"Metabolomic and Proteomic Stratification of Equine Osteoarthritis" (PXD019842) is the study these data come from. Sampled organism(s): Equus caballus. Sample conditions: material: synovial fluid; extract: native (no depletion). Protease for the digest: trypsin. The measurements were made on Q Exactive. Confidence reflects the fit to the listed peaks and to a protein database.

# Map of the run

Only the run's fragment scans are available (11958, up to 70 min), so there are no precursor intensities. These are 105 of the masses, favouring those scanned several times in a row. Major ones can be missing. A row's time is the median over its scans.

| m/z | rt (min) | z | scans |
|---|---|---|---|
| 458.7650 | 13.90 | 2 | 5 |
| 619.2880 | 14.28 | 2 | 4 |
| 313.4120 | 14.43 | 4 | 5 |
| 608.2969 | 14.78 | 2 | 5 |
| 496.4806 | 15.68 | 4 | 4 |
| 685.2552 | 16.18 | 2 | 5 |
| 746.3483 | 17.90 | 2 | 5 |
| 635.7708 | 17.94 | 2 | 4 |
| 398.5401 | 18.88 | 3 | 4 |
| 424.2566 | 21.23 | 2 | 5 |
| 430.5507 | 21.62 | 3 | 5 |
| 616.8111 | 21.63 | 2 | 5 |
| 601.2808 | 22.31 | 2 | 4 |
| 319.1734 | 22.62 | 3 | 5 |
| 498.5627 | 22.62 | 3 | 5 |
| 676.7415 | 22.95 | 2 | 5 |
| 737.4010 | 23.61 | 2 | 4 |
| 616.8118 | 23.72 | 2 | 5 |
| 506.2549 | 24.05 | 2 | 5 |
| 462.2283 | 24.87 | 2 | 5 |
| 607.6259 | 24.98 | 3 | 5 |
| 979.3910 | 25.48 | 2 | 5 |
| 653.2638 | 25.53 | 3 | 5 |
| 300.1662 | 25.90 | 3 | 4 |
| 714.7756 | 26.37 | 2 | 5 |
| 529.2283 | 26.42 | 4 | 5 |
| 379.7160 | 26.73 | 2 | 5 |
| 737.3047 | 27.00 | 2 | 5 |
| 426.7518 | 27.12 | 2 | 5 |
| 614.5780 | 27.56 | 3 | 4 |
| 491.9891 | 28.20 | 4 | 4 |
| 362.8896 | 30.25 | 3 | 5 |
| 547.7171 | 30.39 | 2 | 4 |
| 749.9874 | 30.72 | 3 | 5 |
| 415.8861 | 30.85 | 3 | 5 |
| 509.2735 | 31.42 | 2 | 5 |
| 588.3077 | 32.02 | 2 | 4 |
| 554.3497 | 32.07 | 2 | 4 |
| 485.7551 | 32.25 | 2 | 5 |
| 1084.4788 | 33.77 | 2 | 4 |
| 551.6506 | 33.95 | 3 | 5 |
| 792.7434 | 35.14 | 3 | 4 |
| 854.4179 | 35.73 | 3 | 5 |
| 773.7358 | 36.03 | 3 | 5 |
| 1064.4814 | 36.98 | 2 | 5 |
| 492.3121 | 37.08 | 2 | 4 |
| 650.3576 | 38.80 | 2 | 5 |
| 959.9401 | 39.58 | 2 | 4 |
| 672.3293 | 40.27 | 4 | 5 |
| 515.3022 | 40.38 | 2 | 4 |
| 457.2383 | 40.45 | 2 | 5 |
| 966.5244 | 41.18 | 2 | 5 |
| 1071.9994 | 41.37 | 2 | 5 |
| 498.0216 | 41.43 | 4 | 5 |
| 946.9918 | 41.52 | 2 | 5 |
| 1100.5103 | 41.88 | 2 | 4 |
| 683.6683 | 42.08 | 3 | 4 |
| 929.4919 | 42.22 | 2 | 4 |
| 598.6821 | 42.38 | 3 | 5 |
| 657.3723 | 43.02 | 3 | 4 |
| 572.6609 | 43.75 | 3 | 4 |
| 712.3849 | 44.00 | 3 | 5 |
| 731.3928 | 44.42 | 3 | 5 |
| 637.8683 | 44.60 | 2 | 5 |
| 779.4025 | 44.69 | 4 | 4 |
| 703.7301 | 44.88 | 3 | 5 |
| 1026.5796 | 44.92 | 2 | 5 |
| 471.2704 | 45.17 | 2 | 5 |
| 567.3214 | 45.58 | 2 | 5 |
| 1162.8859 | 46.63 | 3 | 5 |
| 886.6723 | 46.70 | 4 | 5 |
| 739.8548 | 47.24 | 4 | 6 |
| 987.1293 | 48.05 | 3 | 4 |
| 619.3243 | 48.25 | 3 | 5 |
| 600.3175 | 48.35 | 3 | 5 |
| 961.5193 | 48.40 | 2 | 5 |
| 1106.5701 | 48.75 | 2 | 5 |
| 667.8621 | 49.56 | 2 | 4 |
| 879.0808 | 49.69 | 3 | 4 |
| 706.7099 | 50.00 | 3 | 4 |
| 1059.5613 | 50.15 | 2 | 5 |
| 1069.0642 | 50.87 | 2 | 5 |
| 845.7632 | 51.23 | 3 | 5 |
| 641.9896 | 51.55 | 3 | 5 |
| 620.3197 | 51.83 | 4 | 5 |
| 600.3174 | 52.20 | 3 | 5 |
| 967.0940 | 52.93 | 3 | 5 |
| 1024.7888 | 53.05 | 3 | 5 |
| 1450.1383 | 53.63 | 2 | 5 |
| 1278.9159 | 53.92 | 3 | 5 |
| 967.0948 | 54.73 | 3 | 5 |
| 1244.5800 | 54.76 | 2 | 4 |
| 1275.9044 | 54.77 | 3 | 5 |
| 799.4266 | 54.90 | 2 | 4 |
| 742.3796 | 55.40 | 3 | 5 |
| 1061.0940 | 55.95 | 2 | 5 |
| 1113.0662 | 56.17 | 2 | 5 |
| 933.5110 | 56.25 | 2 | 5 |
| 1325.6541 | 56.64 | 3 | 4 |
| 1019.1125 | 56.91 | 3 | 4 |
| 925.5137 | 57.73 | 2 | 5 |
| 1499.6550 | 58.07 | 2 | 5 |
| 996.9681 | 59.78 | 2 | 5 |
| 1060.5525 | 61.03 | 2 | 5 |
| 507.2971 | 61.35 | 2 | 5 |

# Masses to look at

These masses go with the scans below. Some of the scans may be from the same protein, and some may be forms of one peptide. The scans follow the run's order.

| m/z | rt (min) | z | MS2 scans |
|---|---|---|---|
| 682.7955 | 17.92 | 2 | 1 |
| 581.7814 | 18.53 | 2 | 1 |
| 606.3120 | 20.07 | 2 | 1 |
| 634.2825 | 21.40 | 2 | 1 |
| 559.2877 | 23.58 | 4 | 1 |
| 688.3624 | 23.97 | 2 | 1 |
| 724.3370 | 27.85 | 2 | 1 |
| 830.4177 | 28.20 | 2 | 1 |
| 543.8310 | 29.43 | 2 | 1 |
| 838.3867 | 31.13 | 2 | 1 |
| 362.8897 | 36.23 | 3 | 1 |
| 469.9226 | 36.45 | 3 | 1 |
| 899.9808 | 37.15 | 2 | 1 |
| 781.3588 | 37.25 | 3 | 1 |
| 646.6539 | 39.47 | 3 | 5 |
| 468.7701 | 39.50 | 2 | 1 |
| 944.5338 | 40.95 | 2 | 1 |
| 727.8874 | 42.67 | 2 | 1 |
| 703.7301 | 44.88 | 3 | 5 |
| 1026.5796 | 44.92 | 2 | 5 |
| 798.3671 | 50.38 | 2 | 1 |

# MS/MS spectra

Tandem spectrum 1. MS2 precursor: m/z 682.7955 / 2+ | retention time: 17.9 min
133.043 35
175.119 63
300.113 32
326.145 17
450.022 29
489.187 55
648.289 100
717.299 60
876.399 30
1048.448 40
Ranking:
1. C[Carbamidomethyl]RGDLDC[Carbamidomethyl]GAGQR 0.90
Protein: WAP domain-containing protein (LOC102148710, A0A3Q2KWM2)
Matched peaks:
133.043 35 a1
175.119 63 y1
300.113 32 b2-NH3
326.145 17 ?
450.022 29 ?
489.187 55 b4
648.289 100 y6
717.299 60 b6
876.399 30 y8
1048.448 40 y10

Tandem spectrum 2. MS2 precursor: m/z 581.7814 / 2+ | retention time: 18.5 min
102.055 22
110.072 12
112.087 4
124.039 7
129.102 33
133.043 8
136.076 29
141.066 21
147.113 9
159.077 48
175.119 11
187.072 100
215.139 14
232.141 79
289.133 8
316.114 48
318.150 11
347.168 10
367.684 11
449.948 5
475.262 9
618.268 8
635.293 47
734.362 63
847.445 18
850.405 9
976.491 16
Ranking:
1. GEEIVC[Carbamidomethyl]KDGR 0.99
Protein: Complement factor H (CFH, F7E3H8)
Matched peaks:
102.055 22 immonium E
110.072 12 ?
112.087 4 immonium R-NH3
124.039 7 ?
129.102 33 ?
133.043 8 immonium C(cam)
136.076 29 ?
141.066 21 ?
147.113 9 ?
159.077 48 a2
175.119 11 y1
187.072 100 b2
215.139 14 ?
232.141 79 y2
289.133 8 internal-C[Carbamidomethyl]K
316.114 48 b3
318.150 11 y5++
347.168 10 y3
367.684 11 y6++
449.948 5 ?
475.262 9 y4
618.268 8 y5-NH3
635.293 47 y5
734.362 63 y6
847.445 18 y7
850.405 9 ?
976.491 16 y8

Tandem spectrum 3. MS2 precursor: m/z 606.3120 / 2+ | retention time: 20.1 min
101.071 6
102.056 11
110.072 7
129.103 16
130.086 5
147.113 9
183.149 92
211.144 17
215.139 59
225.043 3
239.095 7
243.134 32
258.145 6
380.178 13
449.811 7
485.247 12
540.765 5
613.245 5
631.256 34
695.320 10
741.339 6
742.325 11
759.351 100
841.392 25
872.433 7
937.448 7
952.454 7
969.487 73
Ranking:
1. LEPAM[Oxidation]EHLQK 0.35
Protein: Cilia and flagella associated protein 46 (CFAP46, A0A5F5PEF1), if the peptide is right
Matched peaks:
101.071 6 immonium Q
102.056 11 immonium E
110.072 7 immonium H
129.103 16 y1-H2O
130.086 5 y1-NH3
147.113 9 y1
183.149 92 ?
211.144 17 ?
215.139 59 a2
225.043 3 ?
239.095 7 ?
243.134 32 b2
258.145 6 y2-NH3
380.178 13 ?
449.811 7 ?
485.247 12 y8++
540.765 5 y9-H2O++
613.245 5 ?
631.256 34 ?
695.320 10 internal-PAM[Oxidation]EHL
741.339 6 ?
742.325 11 ?
759.351 100 ?
841.392 25 ?
872.433 7 y7
937.448 7 b8
952.454 7 y8-NH3
969.487 73 y8

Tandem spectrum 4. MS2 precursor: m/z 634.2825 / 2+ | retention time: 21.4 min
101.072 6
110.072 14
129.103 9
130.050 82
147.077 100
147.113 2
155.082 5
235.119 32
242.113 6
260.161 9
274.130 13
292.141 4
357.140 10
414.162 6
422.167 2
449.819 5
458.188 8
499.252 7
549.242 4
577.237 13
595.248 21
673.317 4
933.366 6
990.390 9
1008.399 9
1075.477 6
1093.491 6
Ranking:
1. HPGSSEPGSDGLQ 0.90
Protein: Fibrinogen alpha chain (FGA, A0A3Q2HTG2)
Matched peaks:
101.072 6 immonium Q
110.072 14 immonium H
129.103 9 ?
130.050 82 y1-NH3
147.077 100 y1
147.113 2 ?
155.082 5 internal-PG
235.119 32 b2
242.113 6 internal-PGS
260.161 9 y2
274.130 13 b3-H2O
292.141 4 b3
357.140 10 internal-PGSD
414.162 6 internal-PGSDG
422.167 2 ?
449.819 5 ?
458.188 8 internal-PGSSE
499.252 7 ?
549.242 4 ?
577.237 13 b6-H2O
595.248 21 b6
673.317 4 y7
933.366 6 b10-H2O
990.390 9 b11-H2O
1008.399 9 b11
1075.477 6 ?
1093.491 6 ?

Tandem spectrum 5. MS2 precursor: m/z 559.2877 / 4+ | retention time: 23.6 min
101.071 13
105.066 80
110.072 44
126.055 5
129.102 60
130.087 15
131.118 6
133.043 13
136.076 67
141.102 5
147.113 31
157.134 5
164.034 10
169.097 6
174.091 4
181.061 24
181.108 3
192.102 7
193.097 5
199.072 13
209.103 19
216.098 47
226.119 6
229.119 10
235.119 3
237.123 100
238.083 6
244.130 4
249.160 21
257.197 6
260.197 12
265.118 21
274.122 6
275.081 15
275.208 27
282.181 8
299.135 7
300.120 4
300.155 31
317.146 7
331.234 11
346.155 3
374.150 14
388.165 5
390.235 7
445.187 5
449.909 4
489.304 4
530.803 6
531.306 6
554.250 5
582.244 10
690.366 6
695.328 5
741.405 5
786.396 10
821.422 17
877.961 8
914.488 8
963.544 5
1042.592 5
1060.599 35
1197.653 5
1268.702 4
Ranking:
1. SQTYIC[Carbamidomethyl]NVAHPASSTKVDKK 0.99
Protein: Immunoglobulin heavy constant mu (IGHM, A0A5F5PLA4)
Matched peaks:
101.071 13 immonium Q
105.066 80 ?
110.072 44 immonium H
126.055 5 ?
129.102 60 y1-H2O
130.087 15 y1-NH3
131.118 6 ?
133.043 13 immonium C(cam)
136.076 67 immonium Y
141.102 5 ?
147.113 31 y1
157.134 5 ?
164.034 10 ?
169.097 6 ?
174.091 4 ?
181.061 24 ?
181.108 3 ?
192.102 7 ?
193.097 5 ?
199.072 13 b2-NH3
209.103 19 ?
216.098 47 b2
226.119 6 ?
229.119 10 ?
235.119 3 ?
237.123 100 ?
238.083 6 ?
244.130 4 ?
249.160 21 ?
257.197 6 y2-H2O
260.197 12 ?
265.118 21 ?
274.122 6 ?
275.081 15 ?
275.208 27 y2
282.181 8 ?
299.135 7 b3-H2O
300.120 4 b3-NH3
300.155 31 ?
317.146 7 b3
331.234 11 ?
346.155 3 ?
374.150 14 internal-C[Carbamidomethyl]NV
388.165 5 internal-IC[Carbamidomethyl]N
390.235 7 y3
445.187 5 internal-C[Carbamidomethyl]NVA
449.909 4 ?
489.304 4 y4
530.803 6 y10++
531.306 6 y10++ iso1
554.250 5 ?
582.244 10 ?
690.366 6 ?
695.328 5 ?
741.405 5 y14++
786.396 10 ?
821.422 17 y15++
877.961 8 y16++
914.488 8 ?
963.544 5 y9
1042.592 5 y10-H2O
1060.599 35 y10
1197.653 5 y11
1268.702 4 y12

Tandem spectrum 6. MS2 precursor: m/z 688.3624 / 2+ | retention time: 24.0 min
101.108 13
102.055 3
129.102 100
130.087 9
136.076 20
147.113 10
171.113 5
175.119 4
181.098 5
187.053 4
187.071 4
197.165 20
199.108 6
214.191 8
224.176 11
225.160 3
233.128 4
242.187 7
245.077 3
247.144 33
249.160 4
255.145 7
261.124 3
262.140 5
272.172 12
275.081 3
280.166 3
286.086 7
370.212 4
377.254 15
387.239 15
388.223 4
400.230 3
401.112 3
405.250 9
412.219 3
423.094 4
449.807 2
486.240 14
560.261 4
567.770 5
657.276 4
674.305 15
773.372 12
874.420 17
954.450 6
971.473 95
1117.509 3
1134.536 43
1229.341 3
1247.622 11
Ranking:
1. KIYPTVNC[Carbamidomethyl]QPR 0.99
Protein: Thiol proteinase inhibitor (KNG1, F7C0D9)
Matched peaks:
101.108 13 a1
102.055 3 ?
129.102 100 ?
130.087 9 ?
136.076 20 immonium Y
147.113 10 ?
171.113 5 internal-PT-CO
175.119 4 y1
181.098 5 internal-PT-H2O
187.053 4 ?
187.071 4 ?
197.165 20 ?
199.108 6 internal-PT
214.191 8 a2
224.176 11 b2-H2O
225.160 3 b2-NH3
233.128 4 internal-YP-CO
242.187 7 b2
245.077 3 ?
247.144 33 ?
249.160 4 ?
255.145 7 y2-NH3
261.124 3 internal-YP
262.140 5 ?
272.172 12 y2
275.081 3 internal-NC[Carbamidomethyl]
280.166 3 ?
286.086 7 ?
370.212 4 ?
377.254 15 a3
387.239 15 b3-H2O
388.223 4 b3-NH3
400.230 3 y3
401.112 3 ?
405.250 9 b3
412.219 3 internal-PTVN
423.094 4 ?
449.807 2 ?
486.240 14 y8++
560.261 4 y4
567.770 5 y9++
657.276 4 y5-NH3
674.305 15 y5
773.372 12 y6
874.420 17 y7
954.450 6 y8-NH3
971.473 95 y8
1117.509 3 y9-NH3
1134.536 43 y9
1229.341 3 ?
1247.622 11 y10

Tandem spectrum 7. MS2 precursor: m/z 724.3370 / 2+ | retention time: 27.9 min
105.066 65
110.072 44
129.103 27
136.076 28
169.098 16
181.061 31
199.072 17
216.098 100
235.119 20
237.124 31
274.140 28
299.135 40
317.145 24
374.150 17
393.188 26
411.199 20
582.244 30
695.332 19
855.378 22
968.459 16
Relative to scan 5, this peptide measures about 786.46 Da lighter. Recurring here: that scan's b2 and b3. Shifted by that mass: scan 5's y10 to 274.140 (y3 here), y11 to 411.199 (y4 here).
Ranking:
1. SQTYIC[Carbamidomethyl]NVAHPAS 0.99
Protein: Immunoglobulin heavy constant mu (IGHM, A0A5F5PLA4)
Matched peaks:
105.066 65 ?
110.072 44 immonium H
129.103 27 ?
136.076 28 immonium Y
169.098 16 internal-PA
181.061 31 ?
199.072 17 b2-NH3
216.098 100 b2
235.119 20 internal-HP
237.124 31 ?
274.140 28 y3
299.135 40 b3-H2O
317.145 24 b3
374.150 17 internal-C[Carbamidomethyl]NV
393.188 26 y4-H2O
411.199 20 y4
582.244 30 ?
695.332 19 ?
855.378 22 y8
968.459 16 y9

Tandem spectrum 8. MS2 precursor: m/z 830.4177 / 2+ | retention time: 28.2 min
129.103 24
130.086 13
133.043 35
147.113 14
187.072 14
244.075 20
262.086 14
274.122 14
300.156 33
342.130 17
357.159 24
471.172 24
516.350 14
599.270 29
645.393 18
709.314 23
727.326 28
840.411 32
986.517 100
Ranking:
1. ADIC[Carbamidomethyl]TLPEDEKQIK 0.90
Protein: Albumin (ALB, P35747)
Matched peaks:
129.103 24 y1-H2O
130.086 13 y1-NH3
133.043 35 immonium C(cam)
147.113 14 y1
187.072 14 b2
244.075 20 internal-C[Carbamidomethyl]T-H2O
262.086 14 internal-C[Carbamidomethyl]T
274.122 14 internal-IC[Carbamidomethyl]
300.156 33 b3
342.130 17 internal-PED
357.159 24 ?
471.172 24 internal-PEDE
516.350 14 y4
599.270 29 internal-PEDEK
645.393 18 y5
709.314 23 ?
727.326 28 internal-PEDEKQ
840.411 32 ?
986.517 100 y8

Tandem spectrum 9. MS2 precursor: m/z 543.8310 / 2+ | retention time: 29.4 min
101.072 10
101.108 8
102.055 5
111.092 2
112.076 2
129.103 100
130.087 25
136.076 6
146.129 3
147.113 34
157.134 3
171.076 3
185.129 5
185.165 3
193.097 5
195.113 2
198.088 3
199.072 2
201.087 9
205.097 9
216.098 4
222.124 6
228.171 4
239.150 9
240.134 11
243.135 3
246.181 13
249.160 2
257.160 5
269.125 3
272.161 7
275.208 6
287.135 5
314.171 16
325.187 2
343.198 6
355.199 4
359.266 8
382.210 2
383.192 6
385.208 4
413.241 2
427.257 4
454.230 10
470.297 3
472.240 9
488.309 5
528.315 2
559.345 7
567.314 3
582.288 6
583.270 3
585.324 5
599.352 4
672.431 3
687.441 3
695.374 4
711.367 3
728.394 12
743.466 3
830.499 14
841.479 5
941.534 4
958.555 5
Ranking:
1. KQSALAELVK 0.99
Protein: Albumin (ALB, P35747)
Matched peaks:
101.072 10 immonium Q
101.108 8 a1
102.055 5 immonium E
111.092 2 ?
112.076 2 ?
129.103 100 y1-H2O
130.087 25 y1-NH3
136.076 6 ?
146.129 3 ?
147.113 34 y1
157.134 3 ?
171.076 3 ?
185.129 5 ?
185.165 3 ?
193.097 5 ?
195.113 2 ?
198.088 3 ?
199.072 2 ?
201.087 9 ?
205.097 9 ?
216.098 4 ?
222.124 6 ?
228.171 4 y2-H2O
239.150 9 b2-H2O
240.134 11 b2-NH3
243.135 3 ?
246.181 13 y2
249.160 2 ?
257.160 5 b2
269.125 3 internal-QSA-H2O
272.161 7 internal-SAL
275.208 6 ?
287.135 5 internal-QSA
314.171 16 internal-LAE
325.187 2 ?
343.198 6 internal-SALA
355.199 4 ?
359.266 8 y3
382.210 2 ?
383.192 6 ?
385.208 4 internal-ALAE
413.241 2 internal-AELV
427.257 4 internal-LAEL
454.230 10 ?
470.297 3 y4-H2O
472.240 9 ?
488.309 5 y4
528.315 2 b5
559.345 7 y5
567.314 3 ?
582.288 6 ?
583.270 3 ?
585.324 5 ?
599.352 4 b6
672.431 3 y6
687.441 3 ?
695.374 4 ?
711.367 3 b7-NH3
728.394 12 b7
743.466 3 y7
830.499 14 y8
841.479 5 b8
941.534 4 y9-NH3
958.555 5 y9

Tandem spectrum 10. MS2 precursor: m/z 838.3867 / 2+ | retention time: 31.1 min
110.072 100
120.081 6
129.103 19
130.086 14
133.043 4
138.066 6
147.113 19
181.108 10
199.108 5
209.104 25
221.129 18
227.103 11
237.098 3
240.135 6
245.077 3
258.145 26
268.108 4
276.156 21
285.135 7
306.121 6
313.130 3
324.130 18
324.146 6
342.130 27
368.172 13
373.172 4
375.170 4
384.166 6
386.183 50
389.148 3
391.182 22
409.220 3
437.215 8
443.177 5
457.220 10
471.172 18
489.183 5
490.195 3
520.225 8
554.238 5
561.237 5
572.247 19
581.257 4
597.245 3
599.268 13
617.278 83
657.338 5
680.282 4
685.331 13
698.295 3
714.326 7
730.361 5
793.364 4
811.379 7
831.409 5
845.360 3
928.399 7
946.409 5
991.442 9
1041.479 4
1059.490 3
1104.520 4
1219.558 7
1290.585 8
Ranking:
1. TFHADIC[Carbamidomethyl]TLPEDEK 0.99
Protein: Albumin (ALB, P35747)
Matched peaks:
110.072 100 immonium H
120.081 6 immonium F
129.103 19 y1-H2O
130.086 14 y1-NH3
133.043 4 immonium C(cam)
138.066 6 ?
147.113 19 y1
181.108 10 internal-HA-CO
199.108 5 internal-PE-CO
209.104 25 internal-HA
221.129 18 a2
227.103 11 internal-PE
237.098 3 ?
240.135 6 ?
245.077 3 internal-ED
258.145 26 y2-H2O
268.108 4 ?
276.156 21 y2
285.135 7 internal-FH
306.121 6 ?
313.130 3 ?
324.130 18 internal-HAD
324.146 6 ?
342.130 27 internal-PED
368.172 13 b3-H2O
373.172 4 y3-H2O
375.170 4 internal-IC[Carbamidomethyl]T
384.166 6 ?
386.183 50 b3
389.148 3 internal-DIC[Carbamidomethyl]
391.182 22 y3
409.220 3 ?
437.215 8 internal-HADI
443.177 5 ?
457.220 10 b4
471.172 18 internal-PEDE
489.183 5 ?
490.195 3 internal-DIC[Carbamidomethyl]T
520.225 8 y4
554.238 5 b5-H2O
561.237 5 ?
572.247 19 b5
581.257 4 ?
597.245 3 ?
599.268 13 y5-H2O
617.278 83 y5
657.338 5 a6
680.282 4 ?
685.331 13 b6
698.295 3 ?
714.326 7 y12++
730.361 5 y6
793.364 4 ?
811.379 7 ?
831.409 5 y7
845.360 3 b7
928.399 7 b8-H2O
946.409 5 b8
991.442 9 y8
1041.479 4 b9-H2O
1059.490 3 b9
1104.520 4 y9
1219.558 7 y10
1290.585 8 y11

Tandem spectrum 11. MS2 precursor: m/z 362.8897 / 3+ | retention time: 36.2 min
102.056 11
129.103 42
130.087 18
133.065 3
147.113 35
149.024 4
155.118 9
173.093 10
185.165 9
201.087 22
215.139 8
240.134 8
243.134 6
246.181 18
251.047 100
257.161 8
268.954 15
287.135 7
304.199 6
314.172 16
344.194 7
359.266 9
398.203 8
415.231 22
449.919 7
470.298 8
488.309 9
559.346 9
Same neutral mass as scan 9, in a different charge state, but 7 min later. The peaks in common include scan 9's b2, y1, y2, y3, y4 and y5.
Ranking:
1. KQSALAELVK 0.99
Protein: Albumin (ALB, P35747)
Matched peaks:
102.056 11 immonium E
129.103 42 y1-H2O
130.087 18 y1-NH3
133.065 3 ?
147.113 35 y1
149.024 4 ?
155.118 9 ?
173.093 10 ?
185.165 9 ?
201.087 22 ?
215.139 8 ?
240.134 8 b2-NH3
243.134 6 ?
246.181 18 y2
251.047 100 ?
257.161 8 b2
268.954 15 ?
287.135 7 internal-QSA
304.199 6 ?
314.172 16 internal-LAE
344.194 7 b3
359.266 9 y3
398.203 8 b4-NH3
415.231 22 b4
449.919 7 ?
470.298 8 y4-H2O
488.309 9 y4
559.346 9 y5

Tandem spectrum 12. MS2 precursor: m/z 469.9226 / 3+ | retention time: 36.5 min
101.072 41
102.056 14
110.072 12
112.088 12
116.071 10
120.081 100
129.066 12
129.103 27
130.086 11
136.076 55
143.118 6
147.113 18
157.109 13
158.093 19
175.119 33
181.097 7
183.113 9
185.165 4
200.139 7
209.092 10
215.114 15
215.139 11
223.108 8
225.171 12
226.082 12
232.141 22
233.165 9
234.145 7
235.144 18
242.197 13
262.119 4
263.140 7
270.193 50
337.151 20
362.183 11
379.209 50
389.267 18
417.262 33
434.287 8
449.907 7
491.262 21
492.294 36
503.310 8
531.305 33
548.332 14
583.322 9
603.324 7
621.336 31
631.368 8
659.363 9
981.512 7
Ranking:
1. RLFNQQELFGR 0.99
Protein: Transferrin (TF, F6PKE1)
Matched peaks:
101.072 41 immonium Q
102.056 14 immonium E
110.072 12 ?
112.088 12 immonium R-NH3
116.071 10 ?
120.081 100 immonium F
129.066 12 ?
129.103 27 ?
130.086 11 ?
136.076 55 ?
143.118 6 ?
147.113 18 ?
157.109 13 y1-H2O
158.093 19 y1-NH3
175.119 33 y1
181.097 7 ?
183.113 9 ?
185.165 4 ?
200.139 7 ?
209.092 10 ?
215.114 15 y2-NH3
215.139 11 ?
223.108 8 ?
225.171 12 ?
226.082 12 ?
232.141 22 y2
233.165 9 ?
234.145 7 ?
235.144 18 ?
242.197 13 a2
262.119 4 internal-FN
263.140 7 ?
270.193 50 b2
337.151 20 ?
362.183 11 y3-NH3
379.209 50 y3
389.267 18 a3
417.262 33 b3
434.287 8 ?
449.907 7 ?
491.262 21 ?
492.294 36 y4
503.310 8 a4
531.305 33 b4
548.332 14 ?
583.322 9 ?
603.324 7 y5-H2O
621.336 31 y5
631.368 8 a5
659.363 9 b5
981.512 7 ?

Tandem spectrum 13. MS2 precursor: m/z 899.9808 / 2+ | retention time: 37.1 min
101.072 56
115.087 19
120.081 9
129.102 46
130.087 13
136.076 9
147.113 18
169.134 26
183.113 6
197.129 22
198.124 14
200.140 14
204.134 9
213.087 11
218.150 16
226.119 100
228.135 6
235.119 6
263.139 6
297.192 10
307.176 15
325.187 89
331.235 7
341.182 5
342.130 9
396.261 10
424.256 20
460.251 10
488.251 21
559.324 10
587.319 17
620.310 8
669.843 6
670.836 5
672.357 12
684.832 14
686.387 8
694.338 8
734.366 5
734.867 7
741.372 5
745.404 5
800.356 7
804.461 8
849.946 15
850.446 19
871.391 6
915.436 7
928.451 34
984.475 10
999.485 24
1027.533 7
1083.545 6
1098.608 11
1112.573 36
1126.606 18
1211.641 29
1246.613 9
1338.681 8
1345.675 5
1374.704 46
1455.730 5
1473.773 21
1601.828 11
Ranking:
1. VGAPVSSQPC[Carbamidomethyl]QEKVLAK with an M+1 precursor 0.99
Protein: Lactosylceramide 4-alpha-galactosyltransferase (A4GALT, A0A9L0SS06)
Matched peaks:
101.072 56 immonium Q
115.087 19 ?
120.081 9 ?
129.102 46 a2
130.087 13 y1-NH3
136.076 9 ?
147.113 18 y1
169.134 26 ?
183.113 6 ?
197.129 22 ?
198.124 14 ?
200.140 14 a3
204.134 9 ?
213.087 11 ?
218.150 16 y2
226.119 100 internal-GAP
228.135 6 b3
235.119 6 ?
263.139 6 ?
297.192 10 a4
307.176 15 b4-H2O
325.187 89 b4
331.235 7 y3
341.182 5 ?
342.130 9 ?
396.261 10 a5
424.256 20 b5
460.251 10 ?
488.251 21 ?
559.324 10 ?
587.319 17 ?
620.310 8 ?
669.843 6 ?
670.836 5 ?
672.357 12 ?
684.832 14 b13++
686.387 8 ?
694.338 8 ?
734.366 5 b14++
734.867 7 b14++ iso1
741.372 5 ?
745.404 5 ?
800.356 7 ?
804.461 8 ?
849.946 15 y16++
850.446 19 y16++ iso1
871.391 6 ?
915.436 7 ?
928.451 34 ?
984.475 10 ?
999.485 24 ?
1027.533 7 ?
1083.545 6 ?
1098.608 11 ?
1112.573 36 ?
1126.606 18 ?
1211.641 29 ?
1246.613 9 ?
1338.681 8 ?
1345.675 5 ?
1374.704 46 y12
1455.730 5 ?
1473.773 21 y13
1601.828 11 ?

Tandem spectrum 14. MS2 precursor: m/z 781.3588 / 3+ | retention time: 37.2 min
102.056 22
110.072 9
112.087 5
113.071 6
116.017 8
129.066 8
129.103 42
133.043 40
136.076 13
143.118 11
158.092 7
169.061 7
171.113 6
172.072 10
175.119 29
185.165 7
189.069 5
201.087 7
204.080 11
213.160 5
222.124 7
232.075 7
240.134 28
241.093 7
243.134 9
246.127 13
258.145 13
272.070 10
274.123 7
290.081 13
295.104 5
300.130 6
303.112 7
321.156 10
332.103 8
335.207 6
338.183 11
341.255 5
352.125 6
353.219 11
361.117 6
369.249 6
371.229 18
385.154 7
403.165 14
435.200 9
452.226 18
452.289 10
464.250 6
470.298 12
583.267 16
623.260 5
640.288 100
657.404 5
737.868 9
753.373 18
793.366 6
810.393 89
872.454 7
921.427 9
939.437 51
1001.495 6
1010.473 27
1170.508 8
Ranking:
1. EKLVEC[Carbamidomethyl]LEGNC[Carbamidomethyl]AEGLGMNYR 0.99
Protein: Prothrombin (F2, F7BFJ1)
Matched peaks:
102.056 22 a1
110.072 9 ?
112.087 5 immonium R-NH3
113.071 6 ?
116.017 8 ?
129.066 8 ?
129.103 42 ?
133.043 40 immonium C(cam)
136.076 13 immonium Y
143.118 11 internal-GL-CO
158.092 7 y1-NH3
169.061 7 ?
171.113 6 internal-GL
172.072 10 internal-GN
175.119 29 y1
185.165 7 internal-LV-CO
189.069 5 internal-GM
201.087 7 internal-AE
204.080 11 internal-C[Carbamidomethyl]A-CO
213.160 5 internal-LV
222.124 7 ?
232.075 7 internal-C[Carbamidomethyl]A
240.134 28 b2-H2O
241.093 7 ?
243.134 9 internal-LE
246.127 13 internal-C[Carbamidomethyl]L-CO
258.145 13 b2
272.070 10 internal-EC[Carbamidomethyl]-H2O
274.123 7 internal-C[Carbamidomethyl]L
290.081 13 internal-EC[Carbamidomethyl]
295.104 5 ?
300.130 6 ?
303.112 7 internal-GMN
321.156 10 y2-NH3
332.103 8 internal-GNC[Carbamidomethyl]
335.207 6 ?
338.183 11 y2
341.255 5 internal-KLV
352.125 6 ?
353.219 11 b3-H2O
361.117 6 internal-C[Carbamidomethyl]AE
369.249 6 ?
371.229 18 b3
385.154 7 internal-EC[Carbamidomethyl]L-H2O
403.165 14 internal-EC[Carbamidomethyl]L
435.200 9 y3-NH3
452.226 18 y3
452.289 10 b4-H2O
464.250 6 ?
470.298 12 b4
583.267 16 y4
623.260 5 y5-NH3
640.288 100 y5
657.404 5 ?
737.868 9 ?
753.373 18 y6
793.366 6 y7-NH3
810.393 89 y7
872.454 7 b7
921.427 9 y8-H2O
939.437 51 y8
1001.495 6 b8
1010.473 27 y9
1170.508 8 y10

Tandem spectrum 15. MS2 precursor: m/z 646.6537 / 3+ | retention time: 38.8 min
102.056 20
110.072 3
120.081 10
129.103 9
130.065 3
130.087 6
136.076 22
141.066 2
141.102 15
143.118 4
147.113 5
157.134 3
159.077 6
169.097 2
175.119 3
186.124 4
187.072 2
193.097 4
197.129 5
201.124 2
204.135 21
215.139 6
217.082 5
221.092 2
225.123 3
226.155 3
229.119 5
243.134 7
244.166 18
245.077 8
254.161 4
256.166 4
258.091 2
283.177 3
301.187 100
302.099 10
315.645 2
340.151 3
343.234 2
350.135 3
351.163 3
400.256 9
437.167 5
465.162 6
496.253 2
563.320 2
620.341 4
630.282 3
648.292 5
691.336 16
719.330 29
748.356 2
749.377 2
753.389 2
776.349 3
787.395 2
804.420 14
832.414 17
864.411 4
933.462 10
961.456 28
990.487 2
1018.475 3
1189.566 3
Ranking:
1. RPC[Carbamidomethyl]FSALELDEGYVPK[Carbamidomethyl] 0.25
2. RPC[Carbamidomethyl]FSALELDE[Carbamidomethyl]GYVPK 0.15
Positional isomers that this scan does not fully resolve.
Protein: Albumin (ALB, P35747), if the peptide is right
Matched peaks, assuming the first:
102.056 20 immonium E
110.072 3 ?
120.081 10 immonium F
129.103 9 ?
130.065 3 ?
130.087 6 ?
136.076 22 immonium Y
141.066 2 internal-SA-H2O
141.102 15 ?
143.118 4 ?
147.113 5 ?
157.134 3 ?
159.077 6 internal-SA
169.097 2 ?
175.119 3 ?
186.124 4 y1-H2O
187.072 2 internal-EG
193.097 4 internal-GY-CO
197.129 5 internal-VP
201.124 2 internal-LD-CO
204.135 21 y1
215.139 6 internal-LE-CO
217.082 5 internal-DE-CO
221.092 2 internal-GY
225.123 3 internal-LE-H2O
226.155 3 ?
229.119 5 internal-LD
243.134 7 internal-LE
244.166 18 ?
245.077 8 internal-DE
254.161 4 b2
256.166 4 ?
258.091 2 internal-PC[Carbamidomethyl]
283.177 3 y2-H2O
301.187 100 y2
302.099 10 internal-DEG
315.645 2 b5-H2O++
340.151 3 ?
343.234 2 ?
350.135 3 internal-EGY
351.163 3 b6-H2O++
400.256 9 y3
437.167 5 ?
465.162 6 internal-DEGY
496.253 2 ?
563.320 2 y4
620.341 4 y5
630.282 3 b5-H2O
648.292 5 b5
691.336 16 a6
719.330 29 b6
748.356 2 ?
749.377 2 y6
753.389 2 ?
776.349 3 ?
787.395 2 ?
804.420 14 a7
832.414 17 b7
864.411 4 y7
933.462 10 a8
961.456 28 b8
990.487 2 ?
1018.475 3 ?
1189.566 3 b10

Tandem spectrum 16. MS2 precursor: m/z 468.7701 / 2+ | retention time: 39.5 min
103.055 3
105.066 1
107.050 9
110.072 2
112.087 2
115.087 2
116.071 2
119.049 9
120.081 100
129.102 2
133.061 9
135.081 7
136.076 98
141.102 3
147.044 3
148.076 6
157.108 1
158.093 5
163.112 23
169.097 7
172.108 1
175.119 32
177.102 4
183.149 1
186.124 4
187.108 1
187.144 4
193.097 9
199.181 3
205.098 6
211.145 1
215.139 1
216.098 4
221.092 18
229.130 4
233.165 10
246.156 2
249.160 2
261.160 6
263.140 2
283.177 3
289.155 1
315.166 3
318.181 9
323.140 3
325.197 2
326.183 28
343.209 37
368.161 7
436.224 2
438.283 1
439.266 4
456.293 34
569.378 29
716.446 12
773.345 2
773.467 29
Ranking:
1. YGFLLPAR 0.99
Protein: Carboxypeptidase B2 (CPB2, A0A5F5PLV2)
Matched peaks:
103.055 3 ?
105.066 1 ?
107.050 9 ?
110.072 2 ?
112.087 2 immonium R-NH3
115.087 2 ?
116.071 2 ?
119.049 9 ?
120.081 100 immonium F
129.102 2 ?
133.061 9 ?
135.081 7 ?
136.076 98 immonium Y
141.102 3 internal-PA-CO
147.044 3 ?
148.076 6 ?
157.108 1 y1-H2O
158.093 5 y1-NH3
163.112 23 ?
169.097 7 internal-PA
172.108 1 ?
175.119 32 y1
177.102 4 internal-GF-CO
183.149 1 internal-LP-CO
186.124 4 ?
187.108 1 ?
187.144 4 ?
193.097 9 a2
199.181 3 ?
205.098 6 internal-GF
211.145 1 internal-LP
215.139 1 ?
216.098 4 ?
221.092 18 b2
229.130 4 y2-NH3
233.165 10 internal-FL-CO
246.156 2 y2
249.160 2 ?
261.160 6 internal-FL
263.140 2 ?
283.177 3 ?
289.155 1 ?
315.166 3 ?
318.181 9 internal-GFL
323.140 3 ?
325.197 2 y3-H2O
326.183 28 y3-NH3
343.209 37 y3
368.161 7 b3
436.224 2 ?
438.283 1 y4-H2O
439.266 4 y4-NH3
456.293 34 y4
569.378 29 y5
716.446 12 y6
773.345 2 ?
773.467 29 y7

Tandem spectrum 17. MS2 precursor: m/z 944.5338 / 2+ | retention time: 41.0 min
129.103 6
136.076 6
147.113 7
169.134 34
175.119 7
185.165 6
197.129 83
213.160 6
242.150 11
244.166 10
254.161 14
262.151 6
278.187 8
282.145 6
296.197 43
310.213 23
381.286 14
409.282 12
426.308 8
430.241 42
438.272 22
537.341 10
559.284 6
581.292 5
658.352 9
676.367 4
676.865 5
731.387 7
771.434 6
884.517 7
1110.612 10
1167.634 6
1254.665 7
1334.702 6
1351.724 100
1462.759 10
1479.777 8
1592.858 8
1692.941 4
Ranking:
1. VPVIQPSGPELIVEPGTR 0.99
Protein: Macrophage colony-stimulating factor 1 receptor (CSF1R, A0A9L0S2G1)
Matched peaks:
129.103 6 ?
136.076 6 ?
147.113 7 ?
169.134 34 a2
175.119 7 y1
185.165 6 internal-VI-CO
197.129 83 b2
213.160 6 internal-VI
242.150 11 internal-IQ
244.166 10 ?
254.161 14 ?
262.151 6 ?
278.187 8 b3-H2O
282.145 6 ?
296.197 43 b3
310.213 23 internal-PVI
381.286 14 a4
409.282 12 b4
426.308 8 ?
430.241 42 y4
438.272 22 internal-PVIQ
537.341 10 b5
559.284 6 y5
581.292 5 internal-PSGPEL
658.352 9 y6
676.367 4 y13++
676.865 5 y13++ iso1
731.387 7 y14-H2O++
771.434 6 y7
884.517 7 y8
1110.612 10 y10
1167.634 6 y11
1254.665 7 y12
1334.702 6 y13-NH3
1351.724 100 y13
1462.759 10 y14-NH3
1479.777 8 y14
1592.858 8 y15
1692.941 4 ?

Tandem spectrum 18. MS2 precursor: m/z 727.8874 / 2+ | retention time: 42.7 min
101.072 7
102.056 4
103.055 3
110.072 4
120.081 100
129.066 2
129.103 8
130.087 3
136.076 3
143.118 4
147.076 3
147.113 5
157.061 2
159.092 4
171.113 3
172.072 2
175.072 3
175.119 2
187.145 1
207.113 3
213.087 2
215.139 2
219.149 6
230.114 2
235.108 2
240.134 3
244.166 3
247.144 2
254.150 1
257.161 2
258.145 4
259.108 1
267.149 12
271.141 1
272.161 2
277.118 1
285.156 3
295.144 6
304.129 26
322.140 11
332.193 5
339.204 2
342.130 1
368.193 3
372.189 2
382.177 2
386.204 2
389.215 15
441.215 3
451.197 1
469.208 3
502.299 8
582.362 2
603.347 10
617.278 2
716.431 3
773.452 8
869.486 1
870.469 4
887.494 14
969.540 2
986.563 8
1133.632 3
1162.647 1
Ranking:
1. SSFFVNGLTLGGQK 0.99
Protein: Profilin (PFN1, F6UJ33)
Matched peaks:
101.072 7 immonium Q
102.056 4 ?
103.055 3 ?
110.072 4 ?
120.081 100 immonium F
129.066 2 ?
129.103 8 y1-H2O
130.087 3 y1-NH3
136.076 3 ?
143.118 4 internal-GL-CO
147.076 3 a2
147.113 5 y1
157.061 2 b2-H2O
159.092 4 ?
171.113 3 internal-GL
172.072 2 internal-NG
175.072 3 b2
175.119 2 ?
187.145 1 internal-LT-CO
207.113 3 internal-SF-CO
213.087 2 ?
215.139 2 internal-LT
219.149 6 internal-FV-CO
230.114 2 ?
235.108 2 internal-SF
240.134 3 ?
244.166 3 ?
247.144 2 internal-FV
254.150 1 internal-GLT-H2O
257.161 2 y2-H2O
258.145 4 y2-NH3
259.108 1 ?
267.149 12 internal-FF-CO
271.141 1 internal-VNG
272.161 2 internal-GLT
277.118 1 ?
285.156 3 internal-NGL
295.144 6 internal-FF
304.129 26 b3-H2O
322.140 11 b3
332.193 5 y3
339.204 2 ?
342.130 1 ?
368.193 3 ?
372.189 2 y4-NH3
382.177 2 internal-SFF
386.204 2 internal-NGLT
389.215 15 y4
441.215 3 a4
451.197 1 b4-H2O
469.208 3 b4
502.299 8 y5
582.362 2 ?
603.347 10 y6
617.278 2 ?
716.431 3 y7
773.452 8 y8
869.486 1 y9-H2O
870.469 4 y9-NH3
887.494 14 y9
969.540 2 y10-NH3
986.563 8 y10
1133.632 3 y11
1162.647 1 ?

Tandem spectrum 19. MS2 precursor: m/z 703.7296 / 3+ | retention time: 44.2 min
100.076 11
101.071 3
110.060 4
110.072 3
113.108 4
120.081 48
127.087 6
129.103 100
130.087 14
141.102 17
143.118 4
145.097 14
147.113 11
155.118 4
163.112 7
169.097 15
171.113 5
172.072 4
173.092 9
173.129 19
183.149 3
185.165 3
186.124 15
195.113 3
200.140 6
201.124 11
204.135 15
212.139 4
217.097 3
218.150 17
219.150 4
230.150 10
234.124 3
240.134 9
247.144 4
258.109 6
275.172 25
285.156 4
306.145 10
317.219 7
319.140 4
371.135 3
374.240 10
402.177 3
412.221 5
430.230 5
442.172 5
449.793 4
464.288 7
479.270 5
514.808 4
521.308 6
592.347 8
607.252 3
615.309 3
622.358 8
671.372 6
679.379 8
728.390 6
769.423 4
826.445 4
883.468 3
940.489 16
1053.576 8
Ranking:
1. ATKEQLK[Carbamidomethyl]TVLGNFSAFVAK 0.55
2. [Carbamidomethyl]-ATKEQLKTVLGNFSAFVAK 0.05
Positional isomers that this scan does not fully resolve.
Protein: Albumin (ALB, P35747), if the peptide is right
Matched peaks, assuming the first:
100.076 11 ?
101.071 3 immonium Q
110.060 4 ?
110.072 3 ?
113.108 4 ?
120.081 48 immonium F
127.087 6 ?
129.103 100 y1-H2O
130.087 14 y1-NH3
141.102 17 ?
143.118 4 ?
145.097 14 a2
147.113 11 y1
155.118 4 ?
163.112 7 ?
169.097 15 ?
171.113 5 ?
172.072 4 ?
173.092 9 b2
173.129 19 ?
183.149 3 ?
185.165 3 ?
186.124 15 ?
195.113 3 ?
200.140 6 y2-H2O
201.124 11 y2-NH3
204.135 15 ?
212.139 4 ?
217.097 3 ?
218.150 17 y2
219.150 4 ?
230.150 10 ?
234.124 3 ?
240.134 9 ?
247.144 4 ?
258.109 6 ?
275.172 25 ?
285.156 4 internal-LGN
306.145 10 internal-FSA
317.219 7 y3
319.140 4 internal-GNF
371.135 3 ?
374.240 10 ?
402.177 3 ?
412.221 5 b4-H2O
430.230 5 b4
442.172 5 ?
449.793 4 ?
464.288 7 y4
479.270 5 b8++
514.808 4 ?
521.308 6 ?
592.347 8 ?
607.252 3 ?
615.309 3 ?
622.358 8 y6
671.372 6 b6
679.379 8 ?
728.390 6 ?
769.423 4 y7
826.445 4 ?
883.468 3 y8
940.489 16 y9
1053.576 8 y10

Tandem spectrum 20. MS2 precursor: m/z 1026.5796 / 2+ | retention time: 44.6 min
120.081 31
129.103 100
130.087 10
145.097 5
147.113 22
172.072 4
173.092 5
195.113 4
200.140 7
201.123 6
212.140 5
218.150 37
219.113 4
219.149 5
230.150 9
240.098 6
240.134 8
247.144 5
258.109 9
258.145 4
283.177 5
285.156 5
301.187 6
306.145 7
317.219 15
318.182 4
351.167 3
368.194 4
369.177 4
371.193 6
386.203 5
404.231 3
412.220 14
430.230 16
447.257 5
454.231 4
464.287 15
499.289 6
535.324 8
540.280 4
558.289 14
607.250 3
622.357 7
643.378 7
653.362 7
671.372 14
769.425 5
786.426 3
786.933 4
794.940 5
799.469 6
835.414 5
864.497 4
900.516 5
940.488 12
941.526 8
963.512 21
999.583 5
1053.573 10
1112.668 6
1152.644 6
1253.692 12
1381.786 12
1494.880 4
Ranking:
1. ATKEQLKTVLGNFSAFVAK 0.99
Protein: Albumin (ALB, P35747)
Matched peaks:
120.081 31 immonium F
129.103 100 y1-H2O
130.087 10 y1-NH3
145.097 5 a2
147.113 22 y1
172.072 4 internal-GN
173.092 5 b2
195.113 4 ?
200.140 7 y2-H2O
201.123 6 y2-NH3
212.140 5 internal-TK-H2O
218.150 37 y2
219.113 4 internal-AF
219.149 5 internal-FV-CO
230.150 9 internal-TK
240.098 6 internal-EQ-H2O
240.134 8 internal-KE-H2O
247.144 5 internal-FV
258.109 9 internal-EQ
258.145 4 internal-KE
283.177 5 b3-H2O
285.156 5 internal-LGN
301.187 6 b3
306.145 7 internal-FSA
317.219 15 y3
318.182 4 internal-AFV
351.167 3 ?
368.194 4 internal-KEQ-H2O
369.177 4 ?
371.193 6 internal-EQL
386.203 5 internal-KEQ
404.231 3 ?
412.220 14 b4-H2O
430.230 16 b4
447.257 5 y4-NH3
454.231 4 ?
464.287 15 y4
499.289 6 internal-KEQL
535.324 8 y5
540.280 4 b5-H2O
558.289 14 b5
607.250 3 ?
622.357 7 y6
643.378 7 a6
653.362 7 b6-H2O
671.372 14 b6
769.425 5 y7
786.426 3 b15-NH3++
786.933 4 b15-NH3++ iso1
794.940 5 b15++
799.469 6 b7
835.414 5 ?
864.497 4 ?
900.516 5 b8
940.488 12 y9
941.526 8 ?
963.512 21 ?
999.583 5 b9
1053.573 10 y10
1112.668 6 b10
1152.644 6 y11
1253.692 12 y12
1381.786 12 y13
1494.880 4 y14

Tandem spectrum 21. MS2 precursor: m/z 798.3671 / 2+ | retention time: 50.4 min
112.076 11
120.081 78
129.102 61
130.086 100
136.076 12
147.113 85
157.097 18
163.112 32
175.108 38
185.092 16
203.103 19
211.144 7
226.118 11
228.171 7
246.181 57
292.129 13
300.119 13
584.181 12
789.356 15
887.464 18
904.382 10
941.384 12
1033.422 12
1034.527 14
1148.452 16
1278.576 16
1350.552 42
Ranking:
1. TTDEDFPLFFDVK + a sodium ion in place of a proton (+21.982 Da) (site open) 0.40
Protein: Prothrombin (F2, F7BFJ1), if the peptide is right
Matched peaks:
112.076 11 ?
120.081 78 immonium F
129.102 61 y1-H2O
130.086 100 y1-NH3
136.076 12 ?
147.113 85 y1
157.097 18 ?
163.112 32 ?
175.108 38 a2
185.092 16 b2-H2O
203.103 19 b2
211.144 7 internal-PL
226.118 11 ?
228.171 7 y2-H2O
246.181 57 y2
292.129 13 ?
300.119 13 ?
584.181 12 b5
789.356 15 precursor-H2O++
887.464 18 ?
904.382 10 ?
941.384 12 b8
1033.422 12 ?
1034.527 14 ?
1148.452 16 ?
1278.576 16 ?
1350.552 42 b11

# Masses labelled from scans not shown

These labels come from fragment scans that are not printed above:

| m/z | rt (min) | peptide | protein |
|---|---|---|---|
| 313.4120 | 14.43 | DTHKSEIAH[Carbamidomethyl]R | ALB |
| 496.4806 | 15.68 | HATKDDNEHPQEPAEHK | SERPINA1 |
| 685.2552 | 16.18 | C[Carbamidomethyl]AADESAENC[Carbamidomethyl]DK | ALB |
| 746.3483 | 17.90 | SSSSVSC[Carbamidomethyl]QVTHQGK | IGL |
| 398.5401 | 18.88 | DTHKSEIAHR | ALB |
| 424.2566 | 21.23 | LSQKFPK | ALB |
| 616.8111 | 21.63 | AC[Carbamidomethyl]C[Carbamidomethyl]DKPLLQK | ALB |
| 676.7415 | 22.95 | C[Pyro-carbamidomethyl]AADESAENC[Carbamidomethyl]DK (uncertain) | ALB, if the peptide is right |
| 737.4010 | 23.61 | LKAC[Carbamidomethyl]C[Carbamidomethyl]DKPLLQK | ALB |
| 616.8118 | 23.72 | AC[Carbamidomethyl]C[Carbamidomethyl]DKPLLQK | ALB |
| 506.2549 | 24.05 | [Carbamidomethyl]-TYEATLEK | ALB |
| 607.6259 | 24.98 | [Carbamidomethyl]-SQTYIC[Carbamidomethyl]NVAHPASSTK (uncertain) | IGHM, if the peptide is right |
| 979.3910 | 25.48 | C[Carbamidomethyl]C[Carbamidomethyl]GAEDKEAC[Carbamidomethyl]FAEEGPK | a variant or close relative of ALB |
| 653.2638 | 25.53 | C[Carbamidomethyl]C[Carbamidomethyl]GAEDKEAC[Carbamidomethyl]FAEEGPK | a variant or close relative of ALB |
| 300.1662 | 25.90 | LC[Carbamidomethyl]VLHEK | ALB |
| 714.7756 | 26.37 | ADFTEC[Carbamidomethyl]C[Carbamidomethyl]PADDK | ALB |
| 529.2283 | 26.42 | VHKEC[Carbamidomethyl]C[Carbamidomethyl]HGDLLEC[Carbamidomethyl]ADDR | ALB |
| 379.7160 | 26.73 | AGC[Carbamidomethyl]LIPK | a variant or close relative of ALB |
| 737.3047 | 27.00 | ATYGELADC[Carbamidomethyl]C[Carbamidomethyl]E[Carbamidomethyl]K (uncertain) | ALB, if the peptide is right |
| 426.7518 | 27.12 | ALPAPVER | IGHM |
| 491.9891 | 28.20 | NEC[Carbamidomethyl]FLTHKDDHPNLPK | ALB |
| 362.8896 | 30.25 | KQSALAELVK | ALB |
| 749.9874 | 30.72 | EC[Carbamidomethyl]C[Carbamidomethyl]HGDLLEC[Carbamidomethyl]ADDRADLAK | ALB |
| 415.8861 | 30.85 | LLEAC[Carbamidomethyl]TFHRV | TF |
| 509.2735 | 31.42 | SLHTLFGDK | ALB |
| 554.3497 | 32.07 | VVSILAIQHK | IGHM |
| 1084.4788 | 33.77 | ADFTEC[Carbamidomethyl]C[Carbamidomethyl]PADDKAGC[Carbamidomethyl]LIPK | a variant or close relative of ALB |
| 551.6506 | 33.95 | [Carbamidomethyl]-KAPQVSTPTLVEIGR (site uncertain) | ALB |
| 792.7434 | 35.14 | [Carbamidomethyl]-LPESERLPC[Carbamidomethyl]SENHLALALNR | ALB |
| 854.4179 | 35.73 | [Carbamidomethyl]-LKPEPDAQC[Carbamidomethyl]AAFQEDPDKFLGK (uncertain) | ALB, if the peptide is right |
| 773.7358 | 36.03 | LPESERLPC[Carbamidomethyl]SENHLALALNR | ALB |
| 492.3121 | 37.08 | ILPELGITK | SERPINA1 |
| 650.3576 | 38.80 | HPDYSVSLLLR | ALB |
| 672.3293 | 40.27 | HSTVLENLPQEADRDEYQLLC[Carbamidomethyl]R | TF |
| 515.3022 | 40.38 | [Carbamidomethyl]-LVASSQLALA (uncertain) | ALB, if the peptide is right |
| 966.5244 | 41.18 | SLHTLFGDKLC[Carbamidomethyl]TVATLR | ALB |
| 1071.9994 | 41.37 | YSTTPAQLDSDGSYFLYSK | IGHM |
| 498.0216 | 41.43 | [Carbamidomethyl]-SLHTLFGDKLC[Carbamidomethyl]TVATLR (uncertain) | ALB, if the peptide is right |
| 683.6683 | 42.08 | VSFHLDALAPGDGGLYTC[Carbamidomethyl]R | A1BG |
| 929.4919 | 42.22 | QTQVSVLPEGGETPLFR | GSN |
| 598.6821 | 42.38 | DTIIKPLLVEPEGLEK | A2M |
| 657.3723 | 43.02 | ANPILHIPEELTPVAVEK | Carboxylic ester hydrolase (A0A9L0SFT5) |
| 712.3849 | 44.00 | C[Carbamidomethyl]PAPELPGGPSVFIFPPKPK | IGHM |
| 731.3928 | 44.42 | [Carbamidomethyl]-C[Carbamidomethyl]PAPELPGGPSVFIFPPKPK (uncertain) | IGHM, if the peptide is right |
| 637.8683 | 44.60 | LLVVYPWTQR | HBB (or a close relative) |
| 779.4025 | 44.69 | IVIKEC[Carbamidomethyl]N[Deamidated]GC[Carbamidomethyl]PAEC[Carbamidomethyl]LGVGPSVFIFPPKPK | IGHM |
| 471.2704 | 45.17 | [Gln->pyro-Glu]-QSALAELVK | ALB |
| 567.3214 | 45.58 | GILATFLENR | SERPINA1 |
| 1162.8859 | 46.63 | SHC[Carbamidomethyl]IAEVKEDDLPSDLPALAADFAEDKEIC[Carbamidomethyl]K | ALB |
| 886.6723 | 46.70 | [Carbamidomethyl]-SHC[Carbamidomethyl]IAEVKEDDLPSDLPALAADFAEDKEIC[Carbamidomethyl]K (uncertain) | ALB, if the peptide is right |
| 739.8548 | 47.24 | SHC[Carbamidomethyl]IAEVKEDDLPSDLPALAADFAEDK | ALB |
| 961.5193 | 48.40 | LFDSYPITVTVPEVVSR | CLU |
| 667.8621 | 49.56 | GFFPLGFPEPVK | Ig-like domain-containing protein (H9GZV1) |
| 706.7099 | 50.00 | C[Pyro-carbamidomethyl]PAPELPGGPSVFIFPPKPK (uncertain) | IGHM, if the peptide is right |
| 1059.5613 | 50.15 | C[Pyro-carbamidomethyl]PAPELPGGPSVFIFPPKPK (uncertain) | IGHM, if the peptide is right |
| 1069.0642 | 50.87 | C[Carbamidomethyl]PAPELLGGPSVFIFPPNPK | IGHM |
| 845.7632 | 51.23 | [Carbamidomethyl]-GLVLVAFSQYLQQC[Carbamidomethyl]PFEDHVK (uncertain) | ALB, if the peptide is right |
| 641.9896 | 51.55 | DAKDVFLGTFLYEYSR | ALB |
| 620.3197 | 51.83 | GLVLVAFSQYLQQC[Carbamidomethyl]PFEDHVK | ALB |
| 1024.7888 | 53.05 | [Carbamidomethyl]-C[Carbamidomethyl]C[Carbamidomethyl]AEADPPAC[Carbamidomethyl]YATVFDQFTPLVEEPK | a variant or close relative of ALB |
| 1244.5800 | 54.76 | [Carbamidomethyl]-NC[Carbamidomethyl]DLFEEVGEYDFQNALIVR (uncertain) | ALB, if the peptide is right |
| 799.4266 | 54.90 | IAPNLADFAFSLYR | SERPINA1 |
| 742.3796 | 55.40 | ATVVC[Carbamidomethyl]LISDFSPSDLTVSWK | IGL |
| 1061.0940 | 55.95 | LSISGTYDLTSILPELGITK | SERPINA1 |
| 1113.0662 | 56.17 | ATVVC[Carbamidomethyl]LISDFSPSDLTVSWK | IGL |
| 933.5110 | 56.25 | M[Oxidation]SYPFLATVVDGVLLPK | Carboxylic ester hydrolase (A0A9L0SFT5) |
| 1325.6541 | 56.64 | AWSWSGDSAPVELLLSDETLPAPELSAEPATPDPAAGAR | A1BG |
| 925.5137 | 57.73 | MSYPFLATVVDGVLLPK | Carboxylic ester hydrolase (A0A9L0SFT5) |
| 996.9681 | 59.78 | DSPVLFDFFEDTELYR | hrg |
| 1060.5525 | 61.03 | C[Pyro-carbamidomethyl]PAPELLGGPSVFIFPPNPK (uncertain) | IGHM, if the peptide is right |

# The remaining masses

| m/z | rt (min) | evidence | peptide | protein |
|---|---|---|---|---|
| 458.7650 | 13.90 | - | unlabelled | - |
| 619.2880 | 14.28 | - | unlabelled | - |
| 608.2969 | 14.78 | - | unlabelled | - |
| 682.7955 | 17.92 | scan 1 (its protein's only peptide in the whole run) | C[Carbamidomethyl]RGDLDC[Carbamidomethyl]GAGQR | WAP domain-containing protein (A0A3Q2KWM2) (rests on one peptide) |
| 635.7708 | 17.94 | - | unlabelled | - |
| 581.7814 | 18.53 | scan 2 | GEEIVC[Carbamidomethyl]KDGR | CFH |
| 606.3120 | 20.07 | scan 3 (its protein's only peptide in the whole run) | LEPAM[Oxidation]EHLQK (only a guess) | CFAP46, if the peptide is right (rests on one peptide) |
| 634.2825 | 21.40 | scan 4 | HPGSSEPGSDGLQ | FGA |
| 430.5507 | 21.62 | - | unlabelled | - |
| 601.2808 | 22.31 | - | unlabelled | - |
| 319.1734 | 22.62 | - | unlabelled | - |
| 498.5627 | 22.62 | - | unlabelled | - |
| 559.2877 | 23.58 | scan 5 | SQTYIC[Carbamidomethyl]NVAHPASSTKVDKK | IGHM |
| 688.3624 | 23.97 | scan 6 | KIYPTVNC[Carbamidomethyl]QPR | KNG1 |
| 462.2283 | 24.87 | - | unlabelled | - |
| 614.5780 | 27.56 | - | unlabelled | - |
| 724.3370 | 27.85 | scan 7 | SQTYIC[Carbamidomethyl]NVAHPAS | IGHM |
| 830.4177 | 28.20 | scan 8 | ADIC[Carbamidomethyl]TLPEDEKQIK | ALB |
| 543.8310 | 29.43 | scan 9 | KQSALAELVK | ALB |
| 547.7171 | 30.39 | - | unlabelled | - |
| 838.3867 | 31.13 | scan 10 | TFHADIC[Carbamidomethyl]TLPEDEK | ALB |
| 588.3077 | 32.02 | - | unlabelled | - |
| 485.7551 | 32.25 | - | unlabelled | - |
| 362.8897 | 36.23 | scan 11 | KQSALAELVK | ALB |
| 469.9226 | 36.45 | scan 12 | RLFNQQELFGR | Transferrin (F6PKE1) |
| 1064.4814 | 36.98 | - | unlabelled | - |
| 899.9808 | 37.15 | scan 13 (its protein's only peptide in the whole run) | VGAPVSSQPC[Carbamidomethyl]QEKVLAK with an M+1 precursor | A4GALT (rests on one peptide) |
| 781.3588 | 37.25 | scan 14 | EKLVEC[Carbamidomethyl]LEGNC[Carbamidomethyl]AEGLGMNYR | Prothrombin (F7BFJ1) |
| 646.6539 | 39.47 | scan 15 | RPC[Carbamidomethyl]FSALELDEGYVPK[Carbamidomethyl] (only a guess) | ALB, if the peptide is right |
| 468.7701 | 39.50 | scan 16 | YGFLLPAR | CPB2 |
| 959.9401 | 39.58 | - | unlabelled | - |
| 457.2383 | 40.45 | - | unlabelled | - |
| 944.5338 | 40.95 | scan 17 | VPVIQPSGPELIVEPGTR | CSF1R |
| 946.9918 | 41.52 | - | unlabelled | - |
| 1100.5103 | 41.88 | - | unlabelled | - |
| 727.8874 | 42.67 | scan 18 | SSFFVNGLTLGGQK | PFN1 |
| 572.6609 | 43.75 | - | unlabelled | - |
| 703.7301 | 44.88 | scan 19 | ATKEQLK[Carbamidomethyl]TVLGNFSAFVAK (uncertain) | ALB, if the peptide is right |
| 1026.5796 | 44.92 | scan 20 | ATKEQLKTVLGNFSAFVAK | ALB |
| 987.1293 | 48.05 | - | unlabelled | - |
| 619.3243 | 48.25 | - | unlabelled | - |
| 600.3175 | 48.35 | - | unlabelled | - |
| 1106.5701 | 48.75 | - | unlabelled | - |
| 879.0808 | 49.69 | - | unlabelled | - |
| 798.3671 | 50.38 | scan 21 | TTDEDFPLFFDVK + a sodium ion in place of a proton (+21.982 Da) (site open) (only a guess) | Prothrombin (F7BFJ1), if the peptide is right |
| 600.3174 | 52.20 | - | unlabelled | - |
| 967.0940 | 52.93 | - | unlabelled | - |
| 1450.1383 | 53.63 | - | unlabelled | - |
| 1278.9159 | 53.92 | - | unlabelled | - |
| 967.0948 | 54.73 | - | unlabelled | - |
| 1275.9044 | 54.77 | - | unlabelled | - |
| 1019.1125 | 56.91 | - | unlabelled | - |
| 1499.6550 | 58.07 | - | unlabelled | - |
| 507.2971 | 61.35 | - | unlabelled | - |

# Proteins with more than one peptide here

- Scans 5 and 7: 2 peptides of Immunoglobulin heavy constant mu (IGHM, A0A5F5PLA4). These scans cover residues 208-227 of its 525 residues.
- Scans 8, 9, 10, 11 and 20: 4 peptides of Albumin (ALB, P35747). These scans cover residues 531-557 and 562-580 of its 607 residues. Scans 15 and 19 may belong here too.